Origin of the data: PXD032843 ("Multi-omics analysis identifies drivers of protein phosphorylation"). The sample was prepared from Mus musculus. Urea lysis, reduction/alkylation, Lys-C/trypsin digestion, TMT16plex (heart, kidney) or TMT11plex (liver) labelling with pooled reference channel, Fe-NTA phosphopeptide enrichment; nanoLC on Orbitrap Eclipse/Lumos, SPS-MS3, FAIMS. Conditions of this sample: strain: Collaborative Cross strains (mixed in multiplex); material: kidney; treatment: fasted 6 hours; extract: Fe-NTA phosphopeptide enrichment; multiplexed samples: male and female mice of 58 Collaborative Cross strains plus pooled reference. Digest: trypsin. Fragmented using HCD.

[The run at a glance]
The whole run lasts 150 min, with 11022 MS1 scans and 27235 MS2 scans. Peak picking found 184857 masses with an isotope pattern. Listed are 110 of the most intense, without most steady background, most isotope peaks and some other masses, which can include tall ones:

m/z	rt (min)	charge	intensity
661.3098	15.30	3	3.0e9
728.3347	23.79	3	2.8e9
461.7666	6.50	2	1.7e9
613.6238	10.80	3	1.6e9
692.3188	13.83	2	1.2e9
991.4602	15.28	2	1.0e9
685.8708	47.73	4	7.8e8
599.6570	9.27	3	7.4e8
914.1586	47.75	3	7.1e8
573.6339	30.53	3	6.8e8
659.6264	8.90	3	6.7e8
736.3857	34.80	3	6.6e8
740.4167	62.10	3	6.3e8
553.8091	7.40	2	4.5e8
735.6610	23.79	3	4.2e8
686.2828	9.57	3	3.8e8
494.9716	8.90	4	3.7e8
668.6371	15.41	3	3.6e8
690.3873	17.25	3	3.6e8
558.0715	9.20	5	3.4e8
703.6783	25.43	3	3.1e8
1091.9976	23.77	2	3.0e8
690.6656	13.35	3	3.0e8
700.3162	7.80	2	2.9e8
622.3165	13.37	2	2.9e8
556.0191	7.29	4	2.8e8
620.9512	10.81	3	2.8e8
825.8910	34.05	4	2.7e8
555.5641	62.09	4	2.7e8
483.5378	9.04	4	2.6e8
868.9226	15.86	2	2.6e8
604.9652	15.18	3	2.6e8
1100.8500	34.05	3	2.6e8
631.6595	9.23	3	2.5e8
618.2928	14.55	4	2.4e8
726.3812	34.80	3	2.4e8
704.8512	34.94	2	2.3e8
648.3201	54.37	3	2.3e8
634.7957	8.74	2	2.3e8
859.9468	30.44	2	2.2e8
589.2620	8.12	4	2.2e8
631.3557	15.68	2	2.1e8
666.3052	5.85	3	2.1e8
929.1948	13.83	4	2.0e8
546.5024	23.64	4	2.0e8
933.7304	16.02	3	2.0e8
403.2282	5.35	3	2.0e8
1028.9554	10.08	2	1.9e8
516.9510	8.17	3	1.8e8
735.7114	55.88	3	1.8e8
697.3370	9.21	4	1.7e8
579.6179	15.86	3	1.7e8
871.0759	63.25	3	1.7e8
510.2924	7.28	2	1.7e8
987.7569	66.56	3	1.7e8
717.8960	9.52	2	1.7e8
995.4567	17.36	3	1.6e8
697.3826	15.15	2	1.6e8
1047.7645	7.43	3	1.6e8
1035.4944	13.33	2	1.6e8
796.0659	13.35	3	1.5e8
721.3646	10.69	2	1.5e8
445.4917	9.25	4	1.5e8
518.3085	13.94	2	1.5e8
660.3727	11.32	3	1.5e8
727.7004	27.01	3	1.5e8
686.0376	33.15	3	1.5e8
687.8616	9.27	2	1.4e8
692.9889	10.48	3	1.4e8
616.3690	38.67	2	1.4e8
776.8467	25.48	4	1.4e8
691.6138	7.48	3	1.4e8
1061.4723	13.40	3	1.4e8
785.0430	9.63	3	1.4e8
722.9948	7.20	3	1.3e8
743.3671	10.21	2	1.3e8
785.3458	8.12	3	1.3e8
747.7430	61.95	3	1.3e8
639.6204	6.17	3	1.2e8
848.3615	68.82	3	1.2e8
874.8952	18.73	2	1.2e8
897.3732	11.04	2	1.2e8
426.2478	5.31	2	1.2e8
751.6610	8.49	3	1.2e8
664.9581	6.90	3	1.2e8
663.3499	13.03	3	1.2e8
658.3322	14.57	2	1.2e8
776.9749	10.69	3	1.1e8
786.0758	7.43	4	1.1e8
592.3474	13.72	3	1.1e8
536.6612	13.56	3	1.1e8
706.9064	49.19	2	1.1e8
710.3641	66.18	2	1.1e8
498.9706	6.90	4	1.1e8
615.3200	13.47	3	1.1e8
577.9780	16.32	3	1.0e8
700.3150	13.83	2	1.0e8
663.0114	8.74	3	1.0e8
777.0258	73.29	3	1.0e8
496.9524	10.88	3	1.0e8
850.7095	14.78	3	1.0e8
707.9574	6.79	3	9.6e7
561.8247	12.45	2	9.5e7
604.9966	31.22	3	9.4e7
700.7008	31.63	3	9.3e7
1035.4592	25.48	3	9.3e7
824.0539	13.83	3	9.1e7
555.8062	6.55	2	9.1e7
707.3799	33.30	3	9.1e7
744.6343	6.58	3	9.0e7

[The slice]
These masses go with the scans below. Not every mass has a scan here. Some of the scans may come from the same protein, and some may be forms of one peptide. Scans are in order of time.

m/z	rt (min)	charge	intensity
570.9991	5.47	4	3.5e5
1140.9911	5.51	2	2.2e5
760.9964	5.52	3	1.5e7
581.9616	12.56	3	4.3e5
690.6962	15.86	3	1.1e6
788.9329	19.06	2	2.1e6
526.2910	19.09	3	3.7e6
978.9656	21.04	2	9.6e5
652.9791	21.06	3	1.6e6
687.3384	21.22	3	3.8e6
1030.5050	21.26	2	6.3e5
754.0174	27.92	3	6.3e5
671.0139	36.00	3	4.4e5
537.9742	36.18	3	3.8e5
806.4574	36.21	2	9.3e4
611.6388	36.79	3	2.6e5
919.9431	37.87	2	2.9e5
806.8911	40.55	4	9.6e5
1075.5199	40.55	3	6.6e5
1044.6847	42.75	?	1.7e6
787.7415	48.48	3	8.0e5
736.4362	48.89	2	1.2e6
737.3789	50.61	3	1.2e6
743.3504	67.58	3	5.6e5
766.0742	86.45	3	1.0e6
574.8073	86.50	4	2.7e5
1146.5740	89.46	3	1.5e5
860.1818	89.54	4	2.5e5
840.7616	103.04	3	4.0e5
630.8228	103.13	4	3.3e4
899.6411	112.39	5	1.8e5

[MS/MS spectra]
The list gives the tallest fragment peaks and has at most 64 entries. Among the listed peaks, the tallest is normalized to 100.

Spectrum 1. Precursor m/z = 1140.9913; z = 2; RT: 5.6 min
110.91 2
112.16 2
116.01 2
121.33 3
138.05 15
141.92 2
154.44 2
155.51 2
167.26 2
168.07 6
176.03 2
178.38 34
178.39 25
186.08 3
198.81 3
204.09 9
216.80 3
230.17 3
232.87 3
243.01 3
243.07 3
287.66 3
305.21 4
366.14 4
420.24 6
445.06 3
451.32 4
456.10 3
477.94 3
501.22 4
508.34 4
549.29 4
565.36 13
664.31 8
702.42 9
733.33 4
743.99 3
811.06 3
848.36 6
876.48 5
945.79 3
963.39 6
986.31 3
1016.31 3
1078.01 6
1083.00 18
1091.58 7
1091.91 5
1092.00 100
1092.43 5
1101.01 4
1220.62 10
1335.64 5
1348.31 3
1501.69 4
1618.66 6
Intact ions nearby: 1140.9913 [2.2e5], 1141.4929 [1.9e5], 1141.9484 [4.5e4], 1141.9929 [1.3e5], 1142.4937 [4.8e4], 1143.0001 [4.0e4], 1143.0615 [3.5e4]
Putative peptide: [TMTpro]-DEDS[Phospho]DDESQSSHGGK[TMTpro]
Match confidence: 99%
Alternative assignments: nothing close
Protein: E3 UFM1-protein ligase 1 (Ufl1, Q8CCJ3)
Marked peaks: 451.32 (y1 +K[TMTpro]), 508.34 (y2 +G), 565.36 (y3 +G), 702.42 (y4 +H), 876.48 (y6 +SS), 1091.58 (y8 +SQ), 1220.62 (y9 +E), 1335.64 (y10 +D), 420.24 (b1 +[TMTpro]-D), 549.29 (b2 +E), 664.31 (b3 +D), 733.33 (b4-H3PO4), 848.36 (b5-H3PO4), 963.39 (b6-H3PO4), 1092.43 (b7-H3PO4), 1618.66 (b12-H3PO4), 1092.00 (prec-H3PO4^2+), 305.21 (tag ion)

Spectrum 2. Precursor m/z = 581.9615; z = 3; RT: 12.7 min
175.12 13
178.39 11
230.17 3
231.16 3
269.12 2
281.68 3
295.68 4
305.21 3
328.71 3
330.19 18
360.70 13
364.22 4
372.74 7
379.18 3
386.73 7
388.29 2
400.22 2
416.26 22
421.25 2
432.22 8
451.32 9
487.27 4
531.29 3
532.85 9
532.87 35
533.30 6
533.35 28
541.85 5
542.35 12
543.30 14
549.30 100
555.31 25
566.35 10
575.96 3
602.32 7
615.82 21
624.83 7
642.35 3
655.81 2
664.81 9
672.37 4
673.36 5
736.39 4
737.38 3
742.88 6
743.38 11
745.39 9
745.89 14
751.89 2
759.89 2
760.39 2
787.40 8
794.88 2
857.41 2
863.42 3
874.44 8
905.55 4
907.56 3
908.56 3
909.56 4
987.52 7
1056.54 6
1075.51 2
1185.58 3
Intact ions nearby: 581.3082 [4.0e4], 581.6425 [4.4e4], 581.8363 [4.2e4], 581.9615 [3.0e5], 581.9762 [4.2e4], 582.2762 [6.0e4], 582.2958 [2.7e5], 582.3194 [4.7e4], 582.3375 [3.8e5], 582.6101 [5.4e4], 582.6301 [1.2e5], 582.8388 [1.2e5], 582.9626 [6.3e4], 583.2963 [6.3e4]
Putative peptide: [TMTpro]-RES[Phospho]LSNAADLQR
Match confidence: 99%
Alternative assignments: nothing close
Protein: Spectrin alpha chain, erythrocytic 1 (Spta1, P08032)
Marked peaks: 175.12 (y1 +R), 416.26 (y3 +LQ), 531.29 (y4 +D), 602.32 (y5 +A), 673.36 (y6 +A), 787.40 (y7 +N), 874.44 (y8 +S), 987.52 (y9 +L), 231.16 (b1^2+ +[TMTpro]-R), 295.68 (b2^2+ +E), 379.18 (b3^2+ +S[Phospho]), 664.81 (b9^2+), 857.41 (y8-NH3), 1056.54 (y10-H3PO4), 1185.58 (y11-H3PO4), 330.19 (b3-H3PO4^2+), 386.73 (b4-H3PO4^2+), 487.27 (b6-H3PO4^2+), 615.82 (b9-H3PO4^2+), 655.81 (b9-H2O^2+), 672.37 (b10-H3PO4^2+), 736.39 (b11-H3PO4^2+), 549.30 (prec-H3PO4^3+), 575.96 (prec-H2O^3+), 305.21 (tag ion)

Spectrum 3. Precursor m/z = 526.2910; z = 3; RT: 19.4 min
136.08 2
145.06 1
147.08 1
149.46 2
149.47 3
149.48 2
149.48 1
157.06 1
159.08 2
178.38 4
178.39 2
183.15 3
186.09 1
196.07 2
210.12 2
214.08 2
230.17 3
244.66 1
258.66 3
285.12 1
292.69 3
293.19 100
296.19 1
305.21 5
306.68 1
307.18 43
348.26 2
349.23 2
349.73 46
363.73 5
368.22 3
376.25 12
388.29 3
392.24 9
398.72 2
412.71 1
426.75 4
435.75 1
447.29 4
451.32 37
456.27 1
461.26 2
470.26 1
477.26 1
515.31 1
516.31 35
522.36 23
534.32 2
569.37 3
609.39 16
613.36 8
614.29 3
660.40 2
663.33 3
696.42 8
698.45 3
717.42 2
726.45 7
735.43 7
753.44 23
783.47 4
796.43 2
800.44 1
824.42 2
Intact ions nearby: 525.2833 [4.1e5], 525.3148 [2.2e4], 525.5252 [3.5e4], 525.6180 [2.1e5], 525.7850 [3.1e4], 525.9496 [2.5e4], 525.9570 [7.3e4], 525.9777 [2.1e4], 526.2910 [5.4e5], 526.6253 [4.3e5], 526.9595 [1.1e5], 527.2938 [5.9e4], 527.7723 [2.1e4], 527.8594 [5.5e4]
Putative peptide: [TMTpro]-AAS[Phospho]PLGSSAK[TMTpro]
Match confidence: 99%
Alternative assignments: nothing close
Protein: Ribosome-binding protein 1 (Rrbp1, Q6ZPS0)
Marked peaks: 451.32 (y1 +K[TMTpro]), 522.36 (y2 +A), 609.39 (y3 +S), 696.42 (y4 +S), 753.44 (y5 +G), 376.25 (b1 +[TMTpro]-A), 447.29 (b2 +A), 614.29 (b3 +S[Phospho]), 824.42 (b5 +PL), 296.19 (y3-H2O^2+), 735.43 (y5-H2O), 368.22 (y5-H2O^2+), 516.31 (b3-H3PO4), 613.36 (b4-H3PO4), 726.45 (b5-H3PO4), 783.47 (b6-H3PO4), 348.26 (a1), 796.43 (a5), 305.21 (tag ion)

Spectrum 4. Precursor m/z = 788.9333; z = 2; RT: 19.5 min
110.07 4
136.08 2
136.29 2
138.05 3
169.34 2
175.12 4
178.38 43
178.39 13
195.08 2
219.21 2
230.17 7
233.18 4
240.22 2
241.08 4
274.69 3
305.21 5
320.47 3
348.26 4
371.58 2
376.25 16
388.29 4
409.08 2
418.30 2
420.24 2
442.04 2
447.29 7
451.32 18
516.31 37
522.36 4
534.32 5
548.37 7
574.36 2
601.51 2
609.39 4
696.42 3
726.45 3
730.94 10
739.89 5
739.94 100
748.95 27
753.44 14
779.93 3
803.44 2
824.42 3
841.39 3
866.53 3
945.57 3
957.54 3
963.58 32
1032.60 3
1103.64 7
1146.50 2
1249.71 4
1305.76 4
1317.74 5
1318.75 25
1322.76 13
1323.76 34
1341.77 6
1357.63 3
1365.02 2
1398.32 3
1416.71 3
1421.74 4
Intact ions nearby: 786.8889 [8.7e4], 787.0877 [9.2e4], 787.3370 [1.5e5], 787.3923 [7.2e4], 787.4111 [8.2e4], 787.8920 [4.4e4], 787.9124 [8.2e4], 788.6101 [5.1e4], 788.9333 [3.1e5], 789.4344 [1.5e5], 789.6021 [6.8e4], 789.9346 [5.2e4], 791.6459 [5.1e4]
Same neutral mass as scan 3, at another charge and at about the same time. The peaks in common include that scan's b1, b2, b5, y1, y2, y3, y4 and y5.
Putative peptide: [TMTpro]-AAS[Phospho]PLGSSAK[TMTpro]
Match confidence: 99%
Alternative assignments: nothing close
Protein: Ribosome-binding protein 1 (Rrbp1, Q6ZPS0)
Marked peaks: 451.32 (y1 +K[TMTpro]), 522.36 (y2 +A), 609.39 (y3 +S), 696.42 (y4 +S), 753.44 (y5 +G), 866.53 (y6 +L), 963.58 (y7 +P), 376.25 (b1 +[TMTpro]-A), 447.29 (b2 +A), 824.42 (b5 +S[Phospho]PL), 945.57 (y7-H2O), 1032.60 (y8-H3PO4), 1103.64 (y9-H3PO4), 516.31 (b3-H3PO4), 726.45 (b5-H3PO4), 957.54 (b8-H3PO4), 348.26 (a1), 739.94 (prec-H3PO4^2+), 779.93 (prec-H2O^2+), 305.21 (tag ion)

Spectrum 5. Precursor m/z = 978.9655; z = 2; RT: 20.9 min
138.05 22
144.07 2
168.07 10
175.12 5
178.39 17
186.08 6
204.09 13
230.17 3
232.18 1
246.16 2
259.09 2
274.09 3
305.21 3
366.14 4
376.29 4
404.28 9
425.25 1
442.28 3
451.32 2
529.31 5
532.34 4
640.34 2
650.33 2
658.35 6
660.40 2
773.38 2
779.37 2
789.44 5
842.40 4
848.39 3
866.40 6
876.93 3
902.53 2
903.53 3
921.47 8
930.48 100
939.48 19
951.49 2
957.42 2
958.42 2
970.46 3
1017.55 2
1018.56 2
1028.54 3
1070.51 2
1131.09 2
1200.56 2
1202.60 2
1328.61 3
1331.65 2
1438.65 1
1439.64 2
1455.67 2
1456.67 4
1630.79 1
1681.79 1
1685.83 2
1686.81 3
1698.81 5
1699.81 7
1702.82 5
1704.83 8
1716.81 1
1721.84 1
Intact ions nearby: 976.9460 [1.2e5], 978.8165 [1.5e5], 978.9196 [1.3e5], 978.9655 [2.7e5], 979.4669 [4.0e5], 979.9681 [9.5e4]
Putative peptide: [TMTpro]-VQQEIDS[Phospho]DESPVAR
Match confidence: 99%
Alternative assignments: nothing close
Protein: Nhs protein (Nhs, B7ZWM3)
Marked peaks: 175.12 (y1 +R), 246.16 (y2 +A), 442.28 (y4 +PV), 529.31 (y5 +S), 658.35 (y6 +E), 773.38 (y7 +D), 404.28 (b1 +[TMTpro]-V), 532.34 (b2 +Q), 660.40 (b3 +Q), 789.44 (b4 +E), 902.53 (b5 +I), 1017.55 (b6 +D), 425.25 (y4-NH3), 640.34 (y6-H2O), 842.40 (y8-H3PO4), 957.42 (y9-H3PO4), 1070.51 (y10-H3PO4), 1455.67 (y13-H3PO4), 376.29 (a1), 305.21 (tag ion)

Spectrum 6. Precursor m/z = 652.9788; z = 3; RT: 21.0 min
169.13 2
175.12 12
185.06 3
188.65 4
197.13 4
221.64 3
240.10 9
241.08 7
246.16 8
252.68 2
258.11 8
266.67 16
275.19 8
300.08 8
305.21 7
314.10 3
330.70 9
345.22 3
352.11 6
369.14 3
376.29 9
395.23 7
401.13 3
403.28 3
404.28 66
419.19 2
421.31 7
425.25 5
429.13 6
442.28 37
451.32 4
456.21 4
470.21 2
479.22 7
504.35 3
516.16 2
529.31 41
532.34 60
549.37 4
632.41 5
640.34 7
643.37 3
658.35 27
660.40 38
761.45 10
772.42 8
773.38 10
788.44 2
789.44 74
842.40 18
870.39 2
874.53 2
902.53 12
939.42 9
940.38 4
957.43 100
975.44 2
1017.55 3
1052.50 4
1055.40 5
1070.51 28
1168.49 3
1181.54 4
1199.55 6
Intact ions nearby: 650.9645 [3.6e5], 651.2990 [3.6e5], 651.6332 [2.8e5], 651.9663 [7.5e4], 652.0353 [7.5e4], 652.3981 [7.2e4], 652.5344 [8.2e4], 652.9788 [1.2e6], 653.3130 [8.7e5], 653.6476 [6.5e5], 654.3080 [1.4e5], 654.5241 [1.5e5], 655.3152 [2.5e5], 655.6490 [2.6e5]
The same neutral mass as scan 5, at another charge and at about the same time. Recurring here: scan 5's b5, b6, y1, y2, y4, y5, y6 and y7.
Putative peptide: [TMTpro]-VQQEIDS[Phospho]DESPVAR
Match confidence: 99%
Alternative assignments: nothing close
Protein: Nhs protein (Nhs, B7ZWM3)
Marked peaks: 175.12 (y1 +R), 246.16 (y2 +A), 345.22 (y3 +V), 442.28 (y4 +P), 221.64 (y4^2+), 529.31 (y5 +S), 658.35 (y6 +E), 773.38 (y7 +D), 940.38 (y8 +S[Phospho]), 1055.40 (y9 +D), 1168.49 (y10 +I), 404.28 (b1 +[TMTpro]-V), 532.34 (b2 +Q), 660.40 (b3 +Q), 789.44 (b4 +E), 902.53 (b5 +I), 1017.55 (b6 +D), 425.25 (y4-NH3), 640.34 (y6-H2O), 842.40 (y8-H3PO4), 957.43 (y9-H3PO4), 479.22 (y9-H3PO4^2+), 1070.51 (y10-H3PO4), 1199.55 (y11-H3PO4), 643.37 (b3-NH3), 772.42 (b4-NH3), 376.29 (a1), 504.35 (a2), 632.41 (a3), 761.45 (a4), 874.53 (a5), 169.13 (internal-PV-CO), 197.13 (internal-PV), 240.10 (internal-QE-H2O), 258.11 (internal-QE), 305.21 (tag ion)

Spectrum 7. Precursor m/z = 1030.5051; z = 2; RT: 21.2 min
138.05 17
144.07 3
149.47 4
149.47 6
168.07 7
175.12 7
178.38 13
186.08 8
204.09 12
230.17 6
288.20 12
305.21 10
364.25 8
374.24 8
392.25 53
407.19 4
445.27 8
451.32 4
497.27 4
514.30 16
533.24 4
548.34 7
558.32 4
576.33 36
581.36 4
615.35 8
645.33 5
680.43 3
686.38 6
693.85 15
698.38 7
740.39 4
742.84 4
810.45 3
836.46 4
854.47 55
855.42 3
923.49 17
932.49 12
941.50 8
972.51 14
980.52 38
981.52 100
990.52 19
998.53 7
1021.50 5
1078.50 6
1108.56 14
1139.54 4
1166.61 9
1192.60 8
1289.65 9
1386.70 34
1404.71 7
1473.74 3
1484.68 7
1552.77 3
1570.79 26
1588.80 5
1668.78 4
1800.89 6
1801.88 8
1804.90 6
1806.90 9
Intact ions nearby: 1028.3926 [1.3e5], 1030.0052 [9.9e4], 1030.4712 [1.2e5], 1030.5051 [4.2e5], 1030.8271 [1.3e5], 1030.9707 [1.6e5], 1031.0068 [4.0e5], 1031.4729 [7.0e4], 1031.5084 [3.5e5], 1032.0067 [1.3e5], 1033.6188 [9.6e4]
Putative peptide: [TMTpro]-SPSPPPDGS[Phospho]PAATPEIR
Match confidence: 99%
Alternative assignments: nothing close
Protein: Myc box-dependent-interacting protein 1 (Bin1, O08539)
Marked peaks: 175.12 (y1 +R), 288.20 (y2 +I), 514.30 (y4 +PE), 615.35 (y5 +T), 686.38 (y6 +A), 854.47 (y8 +PA), 1078.50 (y10 +GS[Phospho]), 1484.68 (y14), 742.84 (y14^2+), 1668.78 (y16 +PS), 392.25 (b1 +[TMTpro]-S), 576.33 (b3 +PS), 497.27 (y4-NH3), 740.39 (y7-NH3), 836.46 (y8-H2O), 923.49 (y9-H3PO4), 980.52 (y10-H3PO4), 1192.60 (y12-H3PO4), 1289.65 (y13-H3PO4), 645.33 (y13-H3PO4^2+), 1386.70 (y14-H3PO4), 693.85 (y14-H3PO4^2+), 1473.74 (y15-H3PO4), 1570.79 (y16-H3PO4), 558.32 (b3-H2O), 1108.56 (b9-H3PO4), 364.25 (a1), 548.34 (a3), 981.52 (prec-H3PO4^2+), 407.19 (internal-PPPD), 305.21 (tag ion)

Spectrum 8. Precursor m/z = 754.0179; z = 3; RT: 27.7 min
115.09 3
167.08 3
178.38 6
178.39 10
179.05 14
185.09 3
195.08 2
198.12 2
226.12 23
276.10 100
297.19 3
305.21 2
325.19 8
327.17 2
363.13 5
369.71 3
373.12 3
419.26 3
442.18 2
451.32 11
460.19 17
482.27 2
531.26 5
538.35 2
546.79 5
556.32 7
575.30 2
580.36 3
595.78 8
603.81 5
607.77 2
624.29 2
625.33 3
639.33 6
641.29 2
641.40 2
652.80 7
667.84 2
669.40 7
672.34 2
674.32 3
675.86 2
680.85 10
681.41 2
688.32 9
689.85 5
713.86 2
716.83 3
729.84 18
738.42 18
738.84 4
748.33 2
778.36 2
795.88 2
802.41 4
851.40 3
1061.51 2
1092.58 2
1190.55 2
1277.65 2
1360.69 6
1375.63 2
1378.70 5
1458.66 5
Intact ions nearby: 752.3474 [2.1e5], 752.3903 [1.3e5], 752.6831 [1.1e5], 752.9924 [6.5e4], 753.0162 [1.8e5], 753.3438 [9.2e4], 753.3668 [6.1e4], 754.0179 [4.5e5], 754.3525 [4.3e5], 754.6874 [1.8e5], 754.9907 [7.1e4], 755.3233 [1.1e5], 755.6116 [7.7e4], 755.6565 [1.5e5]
Putative peptide: [TMTpro]-NHLS[Phospho]PQEGGATPQVPSPC[Carbamidomethyl]
Match confidence: 99%
Alternative assignments: nothing close
Protein: Sentrin-specific protease 3 (Senp3, Q9EP97)
Marked peaks: 179.05 (y1 +C[Carbamidomethyl]), 276.10 (y2 +P), 363.13 (y3 +S), 460.19 (y4 +P), 419.26 (b1 +[TMTpro]-N), 556.32 (b2 +H), 669.40 (b3 +L), 1061.51 (b6 +S[Phospho]PQ), 531.26 (b6^2+), 1190.55 (b7 +E), 595.78 (b7^2+), 624.29 (b8^2+ +G), 652.80 (b9^2+ +G), 1375.63 (b10 +A), 688.32 (b10^2+), 738.84 (b11^2+ +T), 851.40 (b13^2+ +PQ), 442.18 (y4-H2O), 738.42 (b4-H3PO4), 369.71 (b4-H3PO4^2+), 482.27 (b6-H3PO4^2+), 1092.58 (b7-H3PO4), 546.79 (b7-H3PO4^2+), 575.30 (b8-H3PO4^2+), 603.81 (b9-H3PO4^2+), 1277.65 (b10-H3PO4), 639.33 (b10-H3PO4^2+), 1378.70 (b11-H3PO4), 1458.66 (b11-H2O), 689.85 (b11-H3PO4^2+), 729.84 (b11-H2O^2+), 778.36 (b12-H2O^2+), 802.41 (b13-H3PO4^2+), 641.40 (a3), 167.08 (internal-PS-H2O), 185.09 (internal-PS), 198.12 (internal-PQ-CO), 226.12 (internal-PQ), 325.19 (internal-PQV), 327.17 (internal-TPQ), 305.21 (tag ion)

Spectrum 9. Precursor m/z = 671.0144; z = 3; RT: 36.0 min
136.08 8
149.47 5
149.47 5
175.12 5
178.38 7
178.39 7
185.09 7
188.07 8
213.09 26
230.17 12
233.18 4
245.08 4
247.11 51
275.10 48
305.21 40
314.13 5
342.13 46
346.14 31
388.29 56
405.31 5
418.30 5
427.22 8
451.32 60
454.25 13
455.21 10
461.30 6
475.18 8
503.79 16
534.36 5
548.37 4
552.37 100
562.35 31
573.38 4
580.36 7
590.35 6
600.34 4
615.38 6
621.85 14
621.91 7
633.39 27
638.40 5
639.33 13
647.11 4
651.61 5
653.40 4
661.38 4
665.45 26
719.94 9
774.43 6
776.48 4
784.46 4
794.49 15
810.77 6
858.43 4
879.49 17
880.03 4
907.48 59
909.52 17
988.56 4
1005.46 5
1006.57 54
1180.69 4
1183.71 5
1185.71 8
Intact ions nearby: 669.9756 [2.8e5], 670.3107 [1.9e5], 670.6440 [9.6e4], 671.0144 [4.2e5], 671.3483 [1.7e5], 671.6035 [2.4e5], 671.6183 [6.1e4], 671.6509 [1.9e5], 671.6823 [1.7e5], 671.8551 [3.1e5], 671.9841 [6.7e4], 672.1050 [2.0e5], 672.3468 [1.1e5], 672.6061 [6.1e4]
Putative peptide: [Acetyl]-S[Phospho]YAEK[TMTpro]PDEITK[TMTpro]
Match confidence: 99%
Alternative assignments: nothing close
Protein: Glucose-induced degradation protein 8 homolog (Gid8, Q9D7M1)
Marked peaks: 451.32 (y1 +K[TMTpro]), 552.37 (y2 +T), 665.45 (y3 +I), 794.49 (y4 +E), 909.52 (y5 +D), 1006.57 (y6 +P), 503.79 (y6^2+), 719.94 (y7^2+ +K[TMTpro]), 784.46 (y8^2+ +E), 1005.46 (b5), 534.36 (y2-H2O), 776.48 (y4-H2O), 988.56 (y6-H2O), 275.10 (b2-H3PO4), 346.14 (b3-H3PO4), 475.18 (b4-H3PO4), 907.48 (b5-H3PO4), 454.25 (b5-H3PO4^2+), 185.09 (internal-PD-CO), 213.09 (internal-PD), 245.08 (internal-DE), 342.13 (internal-PDE), 455.21 (internal-PDEI), 562.35 (internal-EK[TMTpro]), 615.38 (internal-AEK[TMTpro]-H2O), 633.39 (internal-AEK[TMTpro]), 774.43 (internal-EK[TMTpro]PD), 136.08 (imm. Y), 305.21 (tag ion)

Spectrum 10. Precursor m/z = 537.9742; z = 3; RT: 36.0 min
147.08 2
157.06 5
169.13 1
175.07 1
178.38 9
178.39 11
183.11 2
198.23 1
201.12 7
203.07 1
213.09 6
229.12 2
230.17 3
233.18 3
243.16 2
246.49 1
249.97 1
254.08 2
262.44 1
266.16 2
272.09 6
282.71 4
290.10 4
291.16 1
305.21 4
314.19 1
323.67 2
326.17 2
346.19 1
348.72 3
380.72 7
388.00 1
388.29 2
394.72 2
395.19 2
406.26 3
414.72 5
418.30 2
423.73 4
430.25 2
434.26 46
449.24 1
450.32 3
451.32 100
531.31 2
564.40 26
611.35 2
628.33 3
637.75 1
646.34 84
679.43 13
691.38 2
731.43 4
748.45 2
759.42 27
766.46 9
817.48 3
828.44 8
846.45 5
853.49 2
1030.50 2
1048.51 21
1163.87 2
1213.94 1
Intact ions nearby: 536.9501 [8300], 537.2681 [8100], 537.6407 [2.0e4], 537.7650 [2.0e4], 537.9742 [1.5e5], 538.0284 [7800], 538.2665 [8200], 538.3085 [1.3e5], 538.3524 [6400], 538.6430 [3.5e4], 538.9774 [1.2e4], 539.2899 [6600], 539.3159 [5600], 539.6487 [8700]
Putative peptide: [TMTpro]-EPDLSSDIK[TMTpro]
Match confidence: 99%
Alternative assignments: nothing close
Protein: Major urinary protein 11 (Mup11, P04938) (or a close relative)
Marked peaks: 451.32 (y1 +K[TMTpro]), 564.40 (y2 +I), 282.71 (y2^2+), 679.43 (y3 +D), 766.46 (y4 +S), 853.49 (y5 +S), 434.26 (b1 +[TMTpro]-E), 531.31 (b2 +P), 646.34 (b3 +D), 759.42 (b4 +L), 846.45 (b5 +S), 1048.51 (b7 +SD), 748.45 (y4-H2O), 628.33 (b3-H2O), 828.44 (b5-H2O), 1030.50 (b7-H2O), 406.26 (a1), 731.43 (a4), 147.08 (internal-SS-CO), 157.06 (internal-SS-H2O), 175.07 (internal-SS), 183.11 (internal-LS-H2O), 201.12 (internal-LS), 203.07 (internal-SD), 213.09 (internal-PD), 229.12 (internal-DL), 272.09 (internal-SSD-H2O), 290.10 (internal-SSD), 326.17 (internal-PDL), 305.21 (tag ion)

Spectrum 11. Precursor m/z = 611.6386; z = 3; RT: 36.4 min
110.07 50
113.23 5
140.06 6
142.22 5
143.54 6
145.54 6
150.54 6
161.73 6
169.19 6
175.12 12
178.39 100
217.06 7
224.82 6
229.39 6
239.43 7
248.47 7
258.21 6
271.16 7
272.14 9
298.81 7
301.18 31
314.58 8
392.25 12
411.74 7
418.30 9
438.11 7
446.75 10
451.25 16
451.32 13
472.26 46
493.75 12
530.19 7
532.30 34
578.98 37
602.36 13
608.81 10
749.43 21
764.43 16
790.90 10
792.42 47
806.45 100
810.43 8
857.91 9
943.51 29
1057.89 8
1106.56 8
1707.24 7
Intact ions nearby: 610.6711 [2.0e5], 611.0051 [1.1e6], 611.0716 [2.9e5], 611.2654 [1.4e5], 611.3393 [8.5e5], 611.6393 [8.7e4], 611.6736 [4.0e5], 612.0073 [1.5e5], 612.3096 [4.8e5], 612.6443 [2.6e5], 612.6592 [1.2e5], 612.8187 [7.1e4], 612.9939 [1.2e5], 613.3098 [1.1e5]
Putative peptide: [TMTpro]-SAS[Phospho]PYHGFTIVNR
Match confidence: 99%
Alternative assignments: nothing close
Protein: mRNA-decapping enzyme 1A (Dcp1a, Q91YD3)
Marked peaks: 175.12 (y1 +R), 602.36 (y5), 749.43 (y6 +F), 806.45 (y7 +G), 943.51 (y8 +H), 472.26 (y8^2+), 1106.56 (y9 +Y), 392.25 (b1 +[TMTpro]-S), 272.14 (y2-NH3), 532.30 (b3-H3PO4), 792.42 (b5-H3PO4), 493.75 (b7-H3PO4^2+), 578.98 (prec-H3PO4^3+), 110.07 (imm. H)

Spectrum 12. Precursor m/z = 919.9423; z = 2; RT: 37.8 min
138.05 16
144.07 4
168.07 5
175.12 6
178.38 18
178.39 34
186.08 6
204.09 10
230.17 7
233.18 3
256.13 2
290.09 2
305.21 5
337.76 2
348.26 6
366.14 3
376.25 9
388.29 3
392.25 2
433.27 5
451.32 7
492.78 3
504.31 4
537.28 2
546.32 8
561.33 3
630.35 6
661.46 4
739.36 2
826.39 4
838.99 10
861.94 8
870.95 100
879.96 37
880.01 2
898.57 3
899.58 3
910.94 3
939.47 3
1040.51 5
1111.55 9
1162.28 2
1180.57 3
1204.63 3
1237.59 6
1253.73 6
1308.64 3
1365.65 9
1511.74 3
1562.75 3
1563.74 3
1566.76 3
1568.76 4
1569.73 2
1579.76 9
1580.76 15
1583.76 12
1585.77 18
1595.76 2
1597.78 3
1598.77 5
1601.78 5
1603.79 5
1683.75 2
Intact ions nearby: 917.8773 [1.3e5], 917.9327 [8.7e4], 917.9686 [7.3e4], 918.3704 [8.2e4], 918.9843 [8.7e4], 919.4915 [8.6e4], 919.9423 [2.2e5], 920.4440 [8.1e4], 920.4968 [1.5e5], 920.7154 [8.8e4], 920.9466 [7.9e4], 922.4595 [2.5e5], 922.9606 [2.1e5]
Putative peptide: [TMTpro]-AGAGS[Phospho]ATLSMAYAGAR
Match confidence: 99%
Alternative assignments: nothing close
Protein: Malate dehydrogenase, mitochondrial (Mdh2, P08249)
Marked peaks: 175.12 (y1 +R), 537.28 (y5), 739.36 (y7 +MA), 826.39 (y8 +S), 939.47 (y9 +L), 1040.51 (y10 +T), 1111.55 (y11 +A), 376.25 (b1 +[TMTpro]-A), 433.27 (b2 +G), 504.31 (b3 +A), 561.33 (b4 +G), 1180.57 (y12-H3PO4), 1237.59 (y13-H3PO4), 1308.64 (y14-H3PO4), 1365.65 (y15-H3PO4), 630.35 (b5-H3PO4), 1204.63 (b11-H3PO4), 348.26 (a1), 870.95 (prec-H3PO4^2+), 910.94 (prec-H2O^2+), 305.21 (tag ion)

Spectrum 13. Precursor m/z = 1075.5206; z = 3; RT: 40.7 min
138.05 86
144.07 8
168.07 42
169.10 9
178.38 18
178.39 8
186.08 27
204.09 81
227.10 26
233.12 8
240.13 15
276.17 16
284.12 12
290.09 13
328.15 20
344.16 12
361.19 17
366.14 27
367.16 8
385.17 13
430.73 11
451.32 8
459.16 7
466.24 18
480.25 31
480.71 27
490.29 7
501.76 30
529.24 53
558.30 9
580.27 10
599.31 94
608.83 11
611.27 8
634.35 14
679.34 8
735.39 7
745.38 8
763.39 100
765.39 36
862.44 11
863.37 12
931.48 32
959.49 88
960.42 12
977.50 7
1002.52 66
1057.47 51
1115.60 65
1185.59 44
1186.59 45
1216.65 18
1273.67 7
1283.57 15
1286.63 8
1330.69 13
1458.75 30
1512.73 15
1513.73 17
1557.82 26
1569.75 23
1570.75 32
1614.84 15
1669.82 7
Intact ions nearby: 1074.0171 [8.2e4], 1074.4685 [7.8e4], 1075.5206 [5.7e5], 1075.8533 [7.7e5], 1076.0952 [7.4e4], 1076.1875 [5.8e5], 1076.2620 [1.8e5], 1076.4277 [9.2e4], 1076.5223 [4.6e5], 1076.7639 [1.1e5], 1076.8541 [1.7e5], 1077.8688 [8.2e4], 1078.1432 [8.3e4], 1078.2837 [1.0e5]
Putative peptide: [TMTpro]-GQGSEPAAITGGQVGPETPEPPPS[Phospho]PPETR
Match confidence: 99%
Alternative assignments: nothing close
Protein: EH domain-binding protein 1-like protein 1 (Ehbp1l1, Q99MS7)
Marked peaks: 276.17 (y2 +TR), 599.31 (y5 +PPE), 863.37 (y7 +PS[Phospho]), 960.42 (y8 +P), 480.71 (y8^2+), 1057.47 (y9 +P), 529.24 (y9^2+), 1283.57 (y11 +PE), 490.29 (b2 +[TMTpro]-GQ), 634.35 (b4 +GS), 763.39 (b5 +E), 931.48 (b7 +PA), 1002.52 (b8 +A), 1115.60 (b9 +I), 1216.65 (b10 +T), 1273.67 (b11 +G), 1330.69 (b12 +G), 1458.75 (b13 +Q), 1557.82 (b14 +V), 1614.84 (b15 +G), 765.39 (y7-H3PO4), 862.44 (y8-H3PO4), 959.49 (y9-H3PO4), 480.25 (y9-H3PO4^2+), 1185.59 (y11-H3PO4), 1286.63 (y12-H3PO4), 1512.73 (y14-H3PO4), 1569.75 (y15-H3PO4), 745.38 (b5-H2O), 735.39 (a5), 169.10 (internal-PA), 227.10 (internal-EP), 240.13 (internal-PAA), 284.12 (internal-GPE), 328.15 (internal-PET), 344.16 (internal-TGGQ), 385.17 (internal-SEPA), 459.16 (internal-PPPS[Phospho]), 1186.59 (y11-H3PO4 M+1), 1513.73 (y14-H3PO4 M+1), 1570.75 (y15-H3PO4 M+1)

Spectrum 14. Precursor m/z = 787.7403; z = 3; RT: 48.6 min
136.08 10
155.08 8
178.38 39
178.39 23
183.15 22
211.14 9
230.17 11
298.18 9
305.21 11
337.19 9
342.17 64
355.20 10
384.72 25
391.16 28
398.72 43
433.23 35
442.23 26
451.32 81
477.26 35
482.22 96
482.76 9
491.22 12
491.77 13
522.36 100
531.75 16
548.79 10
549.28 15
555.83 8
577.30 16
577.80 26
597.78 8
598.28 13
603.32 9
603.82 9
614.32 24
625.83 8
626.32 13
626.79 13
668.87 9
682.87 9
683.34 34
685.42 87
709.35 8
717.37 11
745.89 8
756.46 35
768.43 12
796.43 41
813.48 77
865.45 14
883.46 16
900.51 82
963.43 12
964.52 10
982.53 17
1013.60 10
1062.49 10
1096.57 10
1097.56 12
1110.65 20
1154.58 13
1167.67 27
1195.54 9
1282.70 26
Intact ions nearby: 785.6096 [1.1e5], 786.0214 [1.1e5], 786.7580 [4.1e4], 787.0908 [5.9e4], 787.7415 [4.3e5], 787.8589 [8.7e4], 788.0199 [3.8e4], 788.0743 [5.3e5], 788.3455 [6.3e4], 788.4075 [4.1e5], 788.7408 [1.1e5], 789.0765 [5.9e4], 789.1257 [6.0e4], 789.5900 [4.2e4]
Putative peptide: [TMTpro]-GDHS[Phospho]ISVNGPLSGAYAK[TMTpro]
Match confidence: 99%
Alternative assignments: nothing close
Protein: Inositol 1,4,5-trisphosphate-gated calcium channel ITPR2 (Itpr2, Q9Z329)
Marked peaks: 451.32 (y1 +K[TMTpro]), 522.36 (y2 +A), 685.42 (y3 +Y), 756.46 (y4 +A), 813.48 (y5 +G), 900.51 (y6 +S), 1013.60 (y7 +L), 1110.65 (y8 +P), 555.83 (y8^2+), 1167.67 (y9 +G), 477.26 (b2 +[TMTpro]-GD), 614.32 (b3 +H), 391.16 (b4^2+ +S[Phospho]), 491.22 (b6^2+ +IS), 597.78 (b8^2+ +VN), 865.45 (y14-H2O^2+), 683.34 (b4-H3PO4), 342.17 (b4-H3PO4^2+), 796.43 (b5-H3PO4), 398.72 (b5-H3PO4^2+), 883.46 (b6-H3PO4), 963.43 (b6-H2O), 442.23 (b6-H3PO4^2+), 482.22 (b6-H2O^2+), 982.53 (b7-H3PO4), 1062.49 (b7-H2O), 491.77 (b7-H3PO4^2+), 531.75 (b7-H2O^2+), 1096.57 (b8-H3PO4), 548.79 (b8-H3PO4^2+), 577.30 (b9-H3PO4^2+), 625.83 (b10-H3PO4^2+), 155.08 (internal-GP), 183.15 (internal-PL-CO), 211.14 (internal-PL), 298.18 (internal-PLS), 355.20 (internal-GPLS), 136.08 (imm. Y), 305.21 (tag ion), 1097.56 (b8-H3PO4 M+1)

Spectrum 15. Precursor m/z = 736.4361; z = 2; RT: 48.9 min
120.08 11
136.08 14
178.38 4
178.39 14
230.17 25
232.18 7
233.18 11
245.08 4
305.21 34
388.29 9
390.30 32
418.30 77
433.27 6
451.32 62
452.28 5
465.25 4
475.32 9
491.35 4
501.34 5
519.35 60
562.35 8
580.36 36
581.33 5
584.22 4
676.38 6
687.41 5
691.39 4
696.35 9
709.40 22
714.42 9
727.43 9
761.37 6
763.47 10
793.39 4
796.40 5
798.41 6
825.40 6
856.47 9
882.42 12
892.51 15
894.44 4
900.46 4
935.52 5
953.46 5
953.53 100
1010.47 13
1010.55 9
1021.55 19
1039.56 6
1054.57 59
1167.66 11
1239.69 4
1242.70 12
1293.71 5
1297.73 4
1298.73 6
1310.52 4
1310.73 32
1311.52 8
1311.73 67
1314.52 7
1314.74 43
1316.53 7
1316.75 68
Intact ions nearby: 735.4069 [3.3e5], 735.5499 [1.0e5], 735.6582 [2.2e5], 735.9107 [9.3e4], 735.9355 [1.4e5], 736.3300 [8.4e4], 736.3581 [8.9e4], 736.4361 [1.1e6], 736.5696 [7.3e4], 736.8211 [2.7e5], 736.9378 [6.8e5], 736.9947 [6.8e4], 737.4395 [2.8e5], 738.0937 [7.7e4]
Putative peptide: [TMTpro]-ITPFEEK[TMTpro]
Match confidence: 95%
Alternative assignments: nothing close
Protein: Malate dehydrogenase, mitochondrial (Mdh2, P08249)
Marked peaks: 451.32 (y1 +K[TMTpro]), 580.36 (y2 +E), 709.40 (y3 +E), 856.47 (y4 +F), 953.53 (y5 +P), 1054.57 (y6 +T), 418.30 (b1 +[TMTpro]-I), 519.35 (b2 +T), 763.47 (b4 +PF), 892.51 (b5 +E), 1021.55 (b6 +E), 562.35 (y2-H2O), 691.39 (y3-H2O), 935.52 (y5-H2O), 501.34 (b2-H2O), 390.30 (a1), 491.35 (a2), 727.43 (prec-H2O^2+), 120.08 (imm. F), 305.21 (tag ion)

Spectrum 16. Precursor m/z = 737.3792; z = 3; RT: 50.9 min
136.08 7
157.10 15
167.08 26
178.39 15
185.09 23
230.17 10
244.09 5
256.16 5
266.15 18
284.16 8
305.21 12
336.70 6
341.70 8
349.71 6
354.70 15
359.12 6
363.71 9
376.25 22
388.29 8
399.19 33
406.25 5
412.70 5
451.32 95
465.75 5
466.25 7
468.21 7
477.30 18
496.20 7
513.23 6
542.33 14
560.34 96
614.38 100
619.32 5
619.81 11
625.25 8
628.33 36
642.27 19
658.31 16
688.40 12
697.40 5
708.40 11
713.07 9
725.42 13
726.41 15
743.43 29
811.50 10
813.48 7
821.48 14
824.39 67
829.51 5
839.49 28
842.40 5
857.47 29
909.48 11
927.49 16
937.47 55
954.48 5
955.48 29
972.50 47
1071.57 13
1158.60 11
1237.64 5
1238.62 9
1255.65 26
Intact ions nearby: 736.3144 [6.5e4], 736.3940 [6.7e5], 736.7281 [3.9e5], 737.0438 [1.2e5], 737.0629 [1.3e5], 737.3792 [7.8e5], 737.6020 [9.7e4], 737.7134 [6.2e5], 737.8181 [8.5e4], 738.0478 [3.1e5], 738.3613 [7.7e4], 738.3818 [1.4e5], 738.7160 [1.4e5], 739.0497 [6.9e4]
Putative peptide: [TMTpro]-ATT[Phospho]PSLPSVDNEYK[TMTpro]
Match confidence: 98%
Alternative assignments: nothing close
Protein: Nhs protein (Nhs, B7ZWM3)
Marked peaks: 451.32 (y1 +K[TMTpro]), 614.38 (y2 +Y), 743.43 (y3 +E), 857.47 (y4 +N), 972.50 (y5 +D), 1071.57 (y6 +V), 1158.60 (y7 +S), 1255.65 (y8 +P), 628.33 (y8^2+), 376.25 (b1 +[TMTpro]-A), 477.30 (b2 +T), 658.31 (b3 +T[Phospho]), 842.40 (b5 +PS), 955.48 (b6 +L), 1238.62 (b9 +PSV), 725.42 (y3-H2O), 954.48 (y5-H2O), 1237.64 (y8-H2O), 619.32 (y8-H2O^2+), 619.81 (y8-NH3^2+), 560.34 (b3-H3PO4), 824.39 (b5-H2O), 937.47 (b6-H2O), 927.49 (a6), 157.10 (internal-PS-CO), 167.08 (internal-PS-H2O), 185.09 (internal-PS), 244.09 (internal-NE), 266.15 (internal-PSV-H2O), 284.16 (internal-PSV), 359.12 (internal-DNE), 399.19 (internal-PSVD), 513.23 (internal-PSVDN), 642.27 (internal-PSVDNE), 136.08 (imm. Y), 305.21 (tag ion)

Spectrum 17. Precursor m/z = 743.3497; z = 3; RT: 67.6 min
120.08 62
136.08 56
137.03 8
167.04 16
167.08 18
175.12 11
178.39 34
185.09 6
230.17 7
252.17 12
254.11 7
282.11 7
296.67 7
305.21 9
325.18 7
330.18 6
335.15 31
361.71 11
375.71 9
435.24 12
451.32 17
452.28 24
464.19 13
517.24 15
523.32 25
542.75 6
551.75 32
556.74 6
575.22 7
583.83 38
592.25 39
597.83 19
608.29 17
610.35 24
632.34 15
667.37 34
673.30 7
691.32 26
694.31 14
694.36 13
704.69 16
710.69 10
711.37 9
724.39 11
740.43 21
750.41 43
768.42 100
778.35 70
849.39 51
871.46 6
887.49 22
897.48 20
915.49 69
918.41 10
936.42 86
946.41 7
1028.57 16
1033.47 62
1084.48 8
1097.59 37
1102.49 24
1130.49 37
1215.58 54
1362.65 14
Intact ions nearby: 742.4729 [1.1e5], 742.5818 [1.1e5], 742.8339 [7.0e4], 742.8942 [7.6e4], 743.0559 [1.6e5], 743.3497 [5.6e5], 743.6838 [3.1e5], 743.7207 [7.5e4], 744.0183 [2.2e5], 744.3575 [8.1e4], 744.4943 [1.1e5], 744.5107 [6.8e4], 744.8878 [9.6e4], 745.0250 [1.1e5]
Putative peptide: [TMTpro]-FASGTFLS[Phospho]PSASVQEC[Carbamidomethyl]R
Match confidence: 99%
Alternative assignments: nothing close
Protein: Nuclear pore complex protein Nup98-Nup96 (Nup98, Q6PFD9)
Marked peaks: 175.12 (y1 +R), 335.15 (y2 +C[Carbamidomethyl]), 464.19 (y3 +E), 592.25 (y4 +Q), 691.32 (y5 +V), 778.35 (y6 +S), 849.39 (y7 +A), 936.42 (y8 +S), 1033.47 (y9 +P), 517.24 (y9^2+), 452.28 (b1 +[TMTpro]-F), 523.32 (b2 +A), 610.35 (b3 +S), 667.37 (b4 +G), 768.42 (b5 +T), 915.49 (b6 +F), 1028.57 (b7 +L), 575.22 (y4-NH3), 918.41 (y8-H2O), 1102.49 (y10-H3PO4), 551.75 (y10-H3PO4^2+), 1215.58 (y11-H3PO4), 608.29 (y11-H3PO4^2+), 1362.65 (y12-H3PO4), 750.41 (b5-H2O), 897.48 (b6-H2O), 1097.59 (b8-H3PO4), 740.43 (a5), 887.49 (a6), 710.69 (prec-H3PO4^3+), 167.08 (internal-PS-H2O), 185.09 (internal-PS), 120.08 (imm. F), 305.21 (tag ion)

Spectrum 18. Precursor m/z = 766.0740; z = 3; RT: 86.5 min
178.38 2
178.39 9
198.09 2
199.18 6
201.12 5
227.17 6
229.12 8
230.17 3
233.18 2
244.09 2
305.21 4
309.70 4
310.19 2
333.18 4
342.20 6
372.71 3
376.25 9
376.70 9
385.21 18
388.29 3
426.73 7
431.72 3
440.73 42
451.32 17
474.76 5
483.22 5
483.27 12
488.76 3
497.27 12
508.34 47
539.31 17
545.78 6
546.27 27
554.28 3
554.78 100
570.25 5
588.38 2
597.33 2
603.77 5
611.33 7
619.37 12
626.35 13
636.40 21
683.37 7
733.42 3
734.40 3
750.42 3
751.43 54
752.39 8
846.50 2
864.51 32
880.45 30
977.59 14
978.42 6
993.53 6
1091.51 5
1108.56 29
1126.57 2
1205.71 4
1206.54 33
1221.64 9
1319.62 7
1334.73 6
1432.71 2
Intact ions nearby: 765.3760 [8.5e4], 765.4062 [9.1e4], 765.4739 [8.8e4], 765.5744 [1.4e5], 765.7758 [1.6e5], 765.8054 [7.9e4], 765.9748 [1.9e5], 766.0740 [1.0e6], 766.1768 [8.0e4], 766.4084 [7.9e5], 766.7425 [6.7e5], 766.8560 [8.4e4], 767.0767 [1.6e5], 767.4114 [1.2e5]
Putative peptide: [TMTpro]-AYSGS[Phospho]QIDILIDQGK[TMTpro]
Match confidence: 98%
Alternative assignments: nothing close
Protein: S-formylglutathione hydrolase (Esd, Q9R0P3)
Marked peaks: 451.32 (y1 +K[TMTpro]), 508.34 (y2 +G), 636.40 (y3 +Q), 751.43 (y4 +D), 864.51 (y5 +I), 977.59 (y6 +L), 1205.71 (y8 +DI), 376.25 (b1 +[TMTpro]-A), 539.31 (b2 +Y), 626.35 (b3 +S), 683.37 (b4 +G), 978.42 (b6 +S[Phospho]Q), 1091.51 (b7 +I), 1206.54 (b8 +D), 1319.62 (b9 +I), 1432.71 (b10 +L), 619.37 (y3-NH3), 310.19 (y3-NH3^2+), 734.40 (y4-NH3), 846.50 (y5-H2O), 752.39 (b5-H3PO4), 880.45 (b6-H3PO4), 993.53 (b7-H3PO4), 1108.56 (b8-H3PO4), 1221.64 (b9-H3PO4), 1334.73 (b10-H3PO4), 733.42 (prec-H3PO4^3+), 199.18 (internal-IL-CO), 201.12 (internal-ID-CO), 227.17 (internal-IL), 229.12 (internal-ID), 244.09 (internal-DQ), 342.20 (internal-IDI), 305.21 (tag ion)

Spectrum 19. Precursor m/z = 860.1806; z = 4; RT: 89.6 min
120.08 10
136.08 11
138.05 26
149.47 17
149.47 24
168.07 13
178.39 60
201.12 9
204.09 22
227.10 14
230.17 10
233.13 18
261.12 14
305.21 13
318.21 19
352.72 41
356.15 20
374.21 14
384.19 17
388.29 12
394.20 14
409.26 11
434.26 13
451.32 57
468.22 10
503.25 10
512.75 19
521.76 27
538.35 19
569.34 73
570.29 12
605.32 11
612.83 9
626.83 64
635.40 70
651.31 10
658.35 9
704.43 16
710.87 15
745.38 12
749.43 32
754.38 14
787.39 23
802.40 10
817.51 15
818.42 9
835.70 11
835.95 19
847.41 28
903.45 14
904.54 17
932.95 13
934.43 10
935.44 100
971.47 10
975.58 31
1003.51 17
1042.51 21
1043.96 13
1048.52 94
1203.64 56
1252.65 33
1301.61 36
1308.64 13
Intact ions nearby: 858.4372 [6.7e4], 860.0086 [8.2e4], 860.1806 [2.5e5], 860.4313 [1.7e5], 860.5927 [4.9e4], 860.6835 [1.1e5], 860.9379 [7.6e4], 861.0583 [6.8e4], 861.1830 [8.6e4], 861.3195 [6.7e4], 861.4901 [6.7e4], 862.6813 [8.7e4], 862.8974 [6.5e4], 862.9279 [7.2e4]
Putative peptide: [TMTpro]-EGNNTDLPYLEENAATAASVASLS[Phospho]PSK[TMTpro]
Match confidence: 99%
Alternative assignments: nothing close
Protein: Nhs protein (Nhs, B7ZWM3)
Marked peaks: 451.32 (y1 +K[TMTpro]), 538.35 (y2 +S), 635.40 (y3 +P), 318.21 (y3^2+), 802.40 (y4 +S[Phospho]), 434.26 (b1 +[TMTpro]-E), 605.32 (b3 +GN), 935.44 (b6 +NTD), 1048.52 (b7 +L), 1308.64 (b9 +PY), 704.43 (y4-H3PO4), 352.72 (y4-H3PO4^2+), 817.51 (y5-H3PO4), 409.26 (y5-H3PO4^2+), 904.54 (y6-H3PO4), 975.58 (y7-H3PO4), 374.21 (internal-LPY), 503.25 (internal-PYLE), 136.08 (imm. Y), 305.21 (tag ion)

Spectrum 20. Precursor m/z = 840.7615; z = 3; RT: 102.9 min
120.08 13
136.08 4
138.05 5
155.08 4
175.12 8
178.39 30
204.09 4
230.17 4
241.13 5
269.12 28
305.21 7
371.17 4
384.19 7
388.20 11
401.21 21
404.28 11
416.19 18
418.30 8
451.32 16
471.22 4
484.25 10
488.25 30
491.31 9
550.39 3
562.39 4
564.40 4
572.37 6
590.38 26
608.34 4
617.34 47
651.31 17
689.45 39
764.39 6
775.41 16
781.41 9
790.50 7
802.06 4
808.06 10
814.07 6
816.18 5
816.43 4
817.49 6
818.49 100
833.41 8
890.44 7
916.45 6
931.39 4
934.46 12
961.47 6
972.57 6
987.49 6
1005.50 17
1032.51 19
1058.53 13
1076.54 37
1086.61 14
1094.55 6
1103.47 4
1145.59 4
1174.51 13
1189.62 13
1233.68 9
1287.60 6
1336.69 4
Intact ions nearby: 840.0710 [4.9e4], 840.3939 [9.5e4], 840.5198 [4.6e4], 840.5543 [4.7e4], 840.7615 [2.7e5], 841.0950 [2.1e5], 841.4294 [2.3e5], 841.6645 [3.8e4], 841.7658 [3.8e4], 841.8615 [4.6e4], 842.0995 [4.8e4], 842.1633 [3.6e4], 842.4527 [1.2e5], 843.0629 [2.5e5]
Putative peptide: [TMTpro]-VSVVEPGNFIAATS[Phospho]LYSPER
Match confidence: 98%
Alternative assignments: nothing close
Protein: D-beta-hydroxybutyrate dehydrogenase, mitochondrial (Bdh1, Q80XN0)
Marked peaks: 175.12 (y1 +R), 401.21 (y3 +PE), 488.25 (y4 +S), 651.31 (y5 +Y), 764.39 (y6 +L), 931.39 (y7 +S[Phospho]), 1103.47 (y9 +AT), 1174.51 (y10 +A), 1287.60 (y11 +I), 404.28 (b1 +[TMTpro]-V), 491.31 (b2 +S), 590.38 (b3 +V), 689.45 (b4 +V), 818.49 (b5 +E), 972.57 (b7 +PG), 1086.61 (b8 +N), 1233.68 (b9 +F), 384.19 (y3-NH3), 471.22 (y4-NH3), 833.41 (y7-H3PO4), 934.46 (y8-H3PO4), 1005.50 (y9-H3PO4), 1076.54 (y10-H3PO4), 1189.62 (y11-H3PO4), 1336.69 (y12-H3PO4), 572.37 (b3-H2O), 562.39 (a3), 790.50 (a5), 155.08 (internal-PG), 269.12 (internal-PGN), 416.19 (internal-PGNF), 120.08 (imm. F), 136.08 (imm. Y), 305.21 (tag ion)

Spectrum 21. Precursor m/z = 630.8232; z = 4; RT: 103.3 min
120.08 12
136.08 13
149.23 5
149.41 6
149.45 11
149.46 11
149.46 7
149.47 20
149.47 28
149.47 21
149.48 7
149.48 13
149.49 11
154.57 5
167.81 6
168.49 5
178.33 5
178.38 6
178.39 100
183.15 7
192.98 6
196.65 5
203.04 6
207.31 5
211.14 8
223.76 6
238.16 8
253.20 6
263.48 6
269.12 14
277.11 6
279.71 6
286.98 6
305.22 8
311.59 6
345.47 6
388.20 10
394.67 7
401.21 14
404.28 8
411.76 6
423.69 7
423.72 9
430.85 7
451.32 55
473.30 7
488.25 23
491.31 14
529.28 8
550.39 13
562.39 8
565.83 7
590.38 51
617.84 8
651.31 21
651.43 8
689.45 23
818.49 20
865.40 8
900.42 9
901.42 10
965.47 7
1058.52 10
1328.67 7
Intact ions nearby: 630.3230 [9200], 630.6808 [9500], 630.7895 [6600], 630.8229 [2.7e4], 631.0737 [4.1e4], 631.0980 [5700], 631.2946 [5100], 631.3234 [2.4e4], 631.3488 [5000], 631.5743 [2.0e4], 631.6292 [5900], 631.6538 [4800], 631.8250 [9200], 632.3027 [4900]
Same neutral mass as scan 20, in a different charge state and at about the same time. Shared peaks include scan 20's b1, b2, b3, b4, b5, y3, y4 and y5.
Putative peptide: [TMTpro]-VSVVEPGNFIAATS[Phospho]LYSPER
Match confidence: 65%
Alternative assignments: [TMTpro]-VSVVEPGNFIAAT[Phospho]SLYSPER, 25%
Protein: D-beta-hydroxybutyrate dehydrogenase, mitochondrial (Bdh1, Q80XN0)
Marked peaks for the leading candidate: 401.21 (y3 +PER), 488.25 (y4 +S), 651.31 (y5 +Y), 404.28 (b1 +[TMTpro]-V), 491.31 (b2 +S), 590.38 (b3 +V), 689.45 (b4 +V), 818.49 (b5 +E), 473.30 (b2-H2O), 562.39 (a3), 269.12 (internal-PGN), 529.28 (internal-PGNFI), 120.08 (imm. F), 136.08 (imm. Y), 305.22 (tag ion)

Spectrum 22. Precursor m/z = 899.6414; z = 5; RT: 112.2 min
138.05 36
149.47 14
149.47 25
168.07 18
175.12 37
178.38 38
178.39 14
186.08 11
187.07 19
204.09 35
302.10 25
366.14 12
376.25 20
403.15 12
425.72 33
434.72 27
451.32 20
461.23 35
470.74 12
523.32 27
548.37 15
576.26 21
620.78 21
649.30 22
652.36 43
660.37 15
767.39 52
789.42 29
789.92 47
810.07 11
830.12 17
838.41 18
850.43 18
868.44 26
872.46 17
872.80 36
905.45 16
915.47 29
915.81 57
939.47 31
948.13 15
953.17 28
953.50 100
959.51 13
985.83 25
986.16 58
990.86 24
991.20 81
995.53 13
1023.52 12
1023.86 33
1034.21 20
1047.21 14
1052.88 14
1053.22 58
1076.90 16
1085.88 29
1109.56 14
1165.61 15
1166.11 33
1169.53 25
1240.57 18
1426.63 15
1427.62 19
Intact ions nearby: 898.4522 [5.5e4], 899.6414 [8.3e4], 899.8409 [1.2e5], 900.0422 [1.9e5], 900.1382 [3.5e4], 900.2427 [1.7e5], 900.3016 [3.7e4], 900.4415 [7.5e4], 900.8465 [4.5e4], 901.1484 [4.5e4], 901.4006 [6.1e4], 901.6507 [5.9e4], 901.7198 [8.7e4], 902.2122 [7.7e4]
Putative peptide: [TMTpro]-AFEDTADDAGELIEERPPFPAATAPLAQPERGS[Phospho]LGSLDR
Match confidence: 55%
Alternative assignments: [TMTpro]-AFEDTADDAGELIEERPPFPAAT[Phospho]APLAQPERGSLGSLDR, 20%; [TMTpro]-AFEDTADDAGELIEERPPFPAATAPLAQPERGSLGS[Phospho]LDR, 15%
Protein: Splicing regulator ARVCF (Arvcf, P98203)
Marked peaks for the leading candidate: 175.12 (y1 +R), 660.37 (y6), 838.41 (y15^2+), 810.07 (y23^3+), 948.13 (y26^3+ +EER), 985.83 (y27^3+ +I), 1023.52 (y28^3+ +L), 376.25 (b1 +[TMTpro]-A), 523.32 (b2 +F), 652.36 (b3 +E), 767.39 (b4 +D), 868.44 (b5 +T), 939.47 (b6 +A), 1169.53 (b8 +DD), 1240.57 (b9 +A), 1426.63 (b11 +GE), 576.26 (y10-H2O^2+), 789.42 (y15-H3PO4^2+), 1165.61 (y23-H3PO4^2+), 850.43 (b5-H2O), 302.10 (internal-ADD), 403.15 (internal-DTAD), 789.92 (y15-H3PO4^2+ M+1), 986.16 (y27^3+ M+1), 1023.86 (y28^3+ M+1), 1166.11 (y23-H3PO4^2+ M+1), 1427.62 (b11 M+1)

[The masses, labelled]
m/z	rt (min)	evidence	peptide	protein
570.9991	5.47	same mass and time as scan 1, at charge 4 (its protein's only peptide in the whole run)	[TMTpro]-DEDS[Phospho]DDESQSSHGGK[TMTpro]	Ufl1 (rests on one peptide)
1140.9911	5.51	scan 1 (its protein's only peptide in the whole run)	[TMTpro]-DEDS[Phospho]DDESQSSHGGK[TMTpro]	Ufl1 (rests on one peptide)
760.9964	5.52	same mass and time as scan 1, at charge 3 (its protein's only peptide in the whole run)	[TMTpro]-DEDS[Phospho]DDESQSSHGGK[TMTpro]	Ufl1 (rests on one peptide)
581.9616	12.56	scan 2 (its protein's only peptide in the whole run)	[TMTpro]-RES[Phospho]LSNAADLQR	Spta1 (rests on one peptide)
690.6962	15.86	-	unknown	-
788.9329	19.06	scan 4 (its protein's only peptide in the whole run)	[TMTpro]-AAS[Phospho]PLGSSAK[TMTpro]	Rrbp1 (rests on one peptide)
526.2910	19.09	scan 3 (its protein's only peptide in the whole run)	[TMTpro]-AAS[Phospho]PLGSSAK[TMTpro]	Rrbp1 (rests on one peptide)
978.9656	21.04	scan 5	[TMTpro]-VQQEIDS[Phospho]DESPVAR	Nhs
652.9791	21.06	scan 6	[TMTpro]-VQQEIDS[Phospho]DESPVAR	Nhs
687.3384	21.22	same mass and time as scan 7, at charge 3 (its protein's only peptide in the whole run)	[TMTpro]-SPSPPPDGS[Phospho]PAATPEIR	Bin1 (rests on one peptide)
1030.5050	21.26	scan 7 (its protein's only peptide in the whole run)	[TMTpro]-SPSPPPDGS[Phospho]PAATPEIR	Bin1 (rests on one peptide)
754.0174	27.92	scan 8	[TMTpro]-NHLS[Phospho]PQEGGATPQVPSPC[Carbamidomethyl]	Senp3
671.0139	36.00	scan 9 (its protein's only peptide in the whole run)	[Acetyl]-S[Phospho]YAEK[TMTpro]PDEITK[TMTpro]	Gid8 (rests on one peptide)
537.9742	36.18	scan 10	[TMTpro]-EPDLSSDIK[TMTpro]	Mup11 (or a close relative)
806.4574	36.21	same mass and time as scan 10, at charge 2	[TMTpro]-EPDLSSDIK[TMTpro]	Mup11 (or a close relative)
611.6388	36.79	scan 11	[TMTpro]-SAS[Phospho]PYHGFTIVNR	Dcp1a
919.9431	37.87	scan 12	[TMTpro]-AGAGS[Phospho]ATLSMAYAGAR	Mdh2
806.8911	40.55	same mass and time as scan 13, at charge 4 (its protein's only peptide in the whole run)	[TMTpro]-GQGSEPAAITGGQVGPETPEPPPS[Phospho]PPETR	Ehbp1l1 (rests on one peptide)
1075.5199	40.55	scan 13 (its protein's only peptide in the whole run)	[TMTpro]-GQGSEPAAITGGQVGPETPEPPPS[Phospho]PPETR	Ehbp1l1 (rests on one peptide)
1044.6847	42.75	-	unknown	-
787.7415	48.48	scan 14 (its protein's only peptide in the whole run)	[TMTpro]-GDHS[Phospho]ISVNGPLSGAYAK[TMTpro]	Itpr2 (rests on one peptide)
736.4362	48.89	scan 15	[TMTpro]-ITPFEEK[TMTpro]	Mdh2
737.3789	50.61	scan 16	[TMTpro]-ATT[Phospho]PSLPSVDNEYK[TMTpro]	Nhs
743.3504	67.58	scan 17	[TMTpro]-FASGTFLS[Phospho]PSASVQEC[Carbamidomethyl]R	Nup98
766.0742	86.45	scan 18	[TMTpro]-AYSGS[Phospho]QIDILIDQGK[TMTpro]	Esd
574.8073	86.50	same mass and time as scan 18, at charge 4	[TMTpro]-AYSGS[Phospho]QIDILIDQGK[TMTpro]	Esd
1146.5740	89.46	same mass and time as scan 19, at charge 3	[TMTpro]-EGNNTDLPYLEENAATAASVASLS[Phospho]PSK[TMTpro]	Nhs
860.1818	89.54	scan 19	[TMTpro]-EGNNTDLPYLEENAATAASVASLS[Phospho]PSK[TMTpro]	Nhs
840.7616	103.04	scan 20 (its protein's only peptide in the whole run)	[TMTpro]-VSVVEPGNFIAATS[Phospho]LYSPER	Bdh1 (rests on one peptide)
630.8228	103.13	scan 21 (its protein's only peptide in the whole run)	[TMTpro]-VSVVEPGNFIAATS[Phospho]LYSPER (site uncertain)	Bdh1 (rests on one peptide)
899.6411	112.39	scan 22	[TMTpro]-AFEDTADDAGELIEERPPFPAATAPLAQPERGS[Phospho]LGSLDR (site uncertain)	Arvcf

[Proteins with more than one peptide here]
- Scans 5, 6, 16 and 19: 3 peptides of Nhs protein (Nhs, B7ZWM3). These scans cover residues 406-419, 992-1005 and 1151-1177 of its 1647 residues.
- Scans 12 and 15: 2 peptides of Malate dehydrogenase, mitochondrial (Mdh2, P08249). These scans cover residues 242-257 and 308-314 of its 338 residues.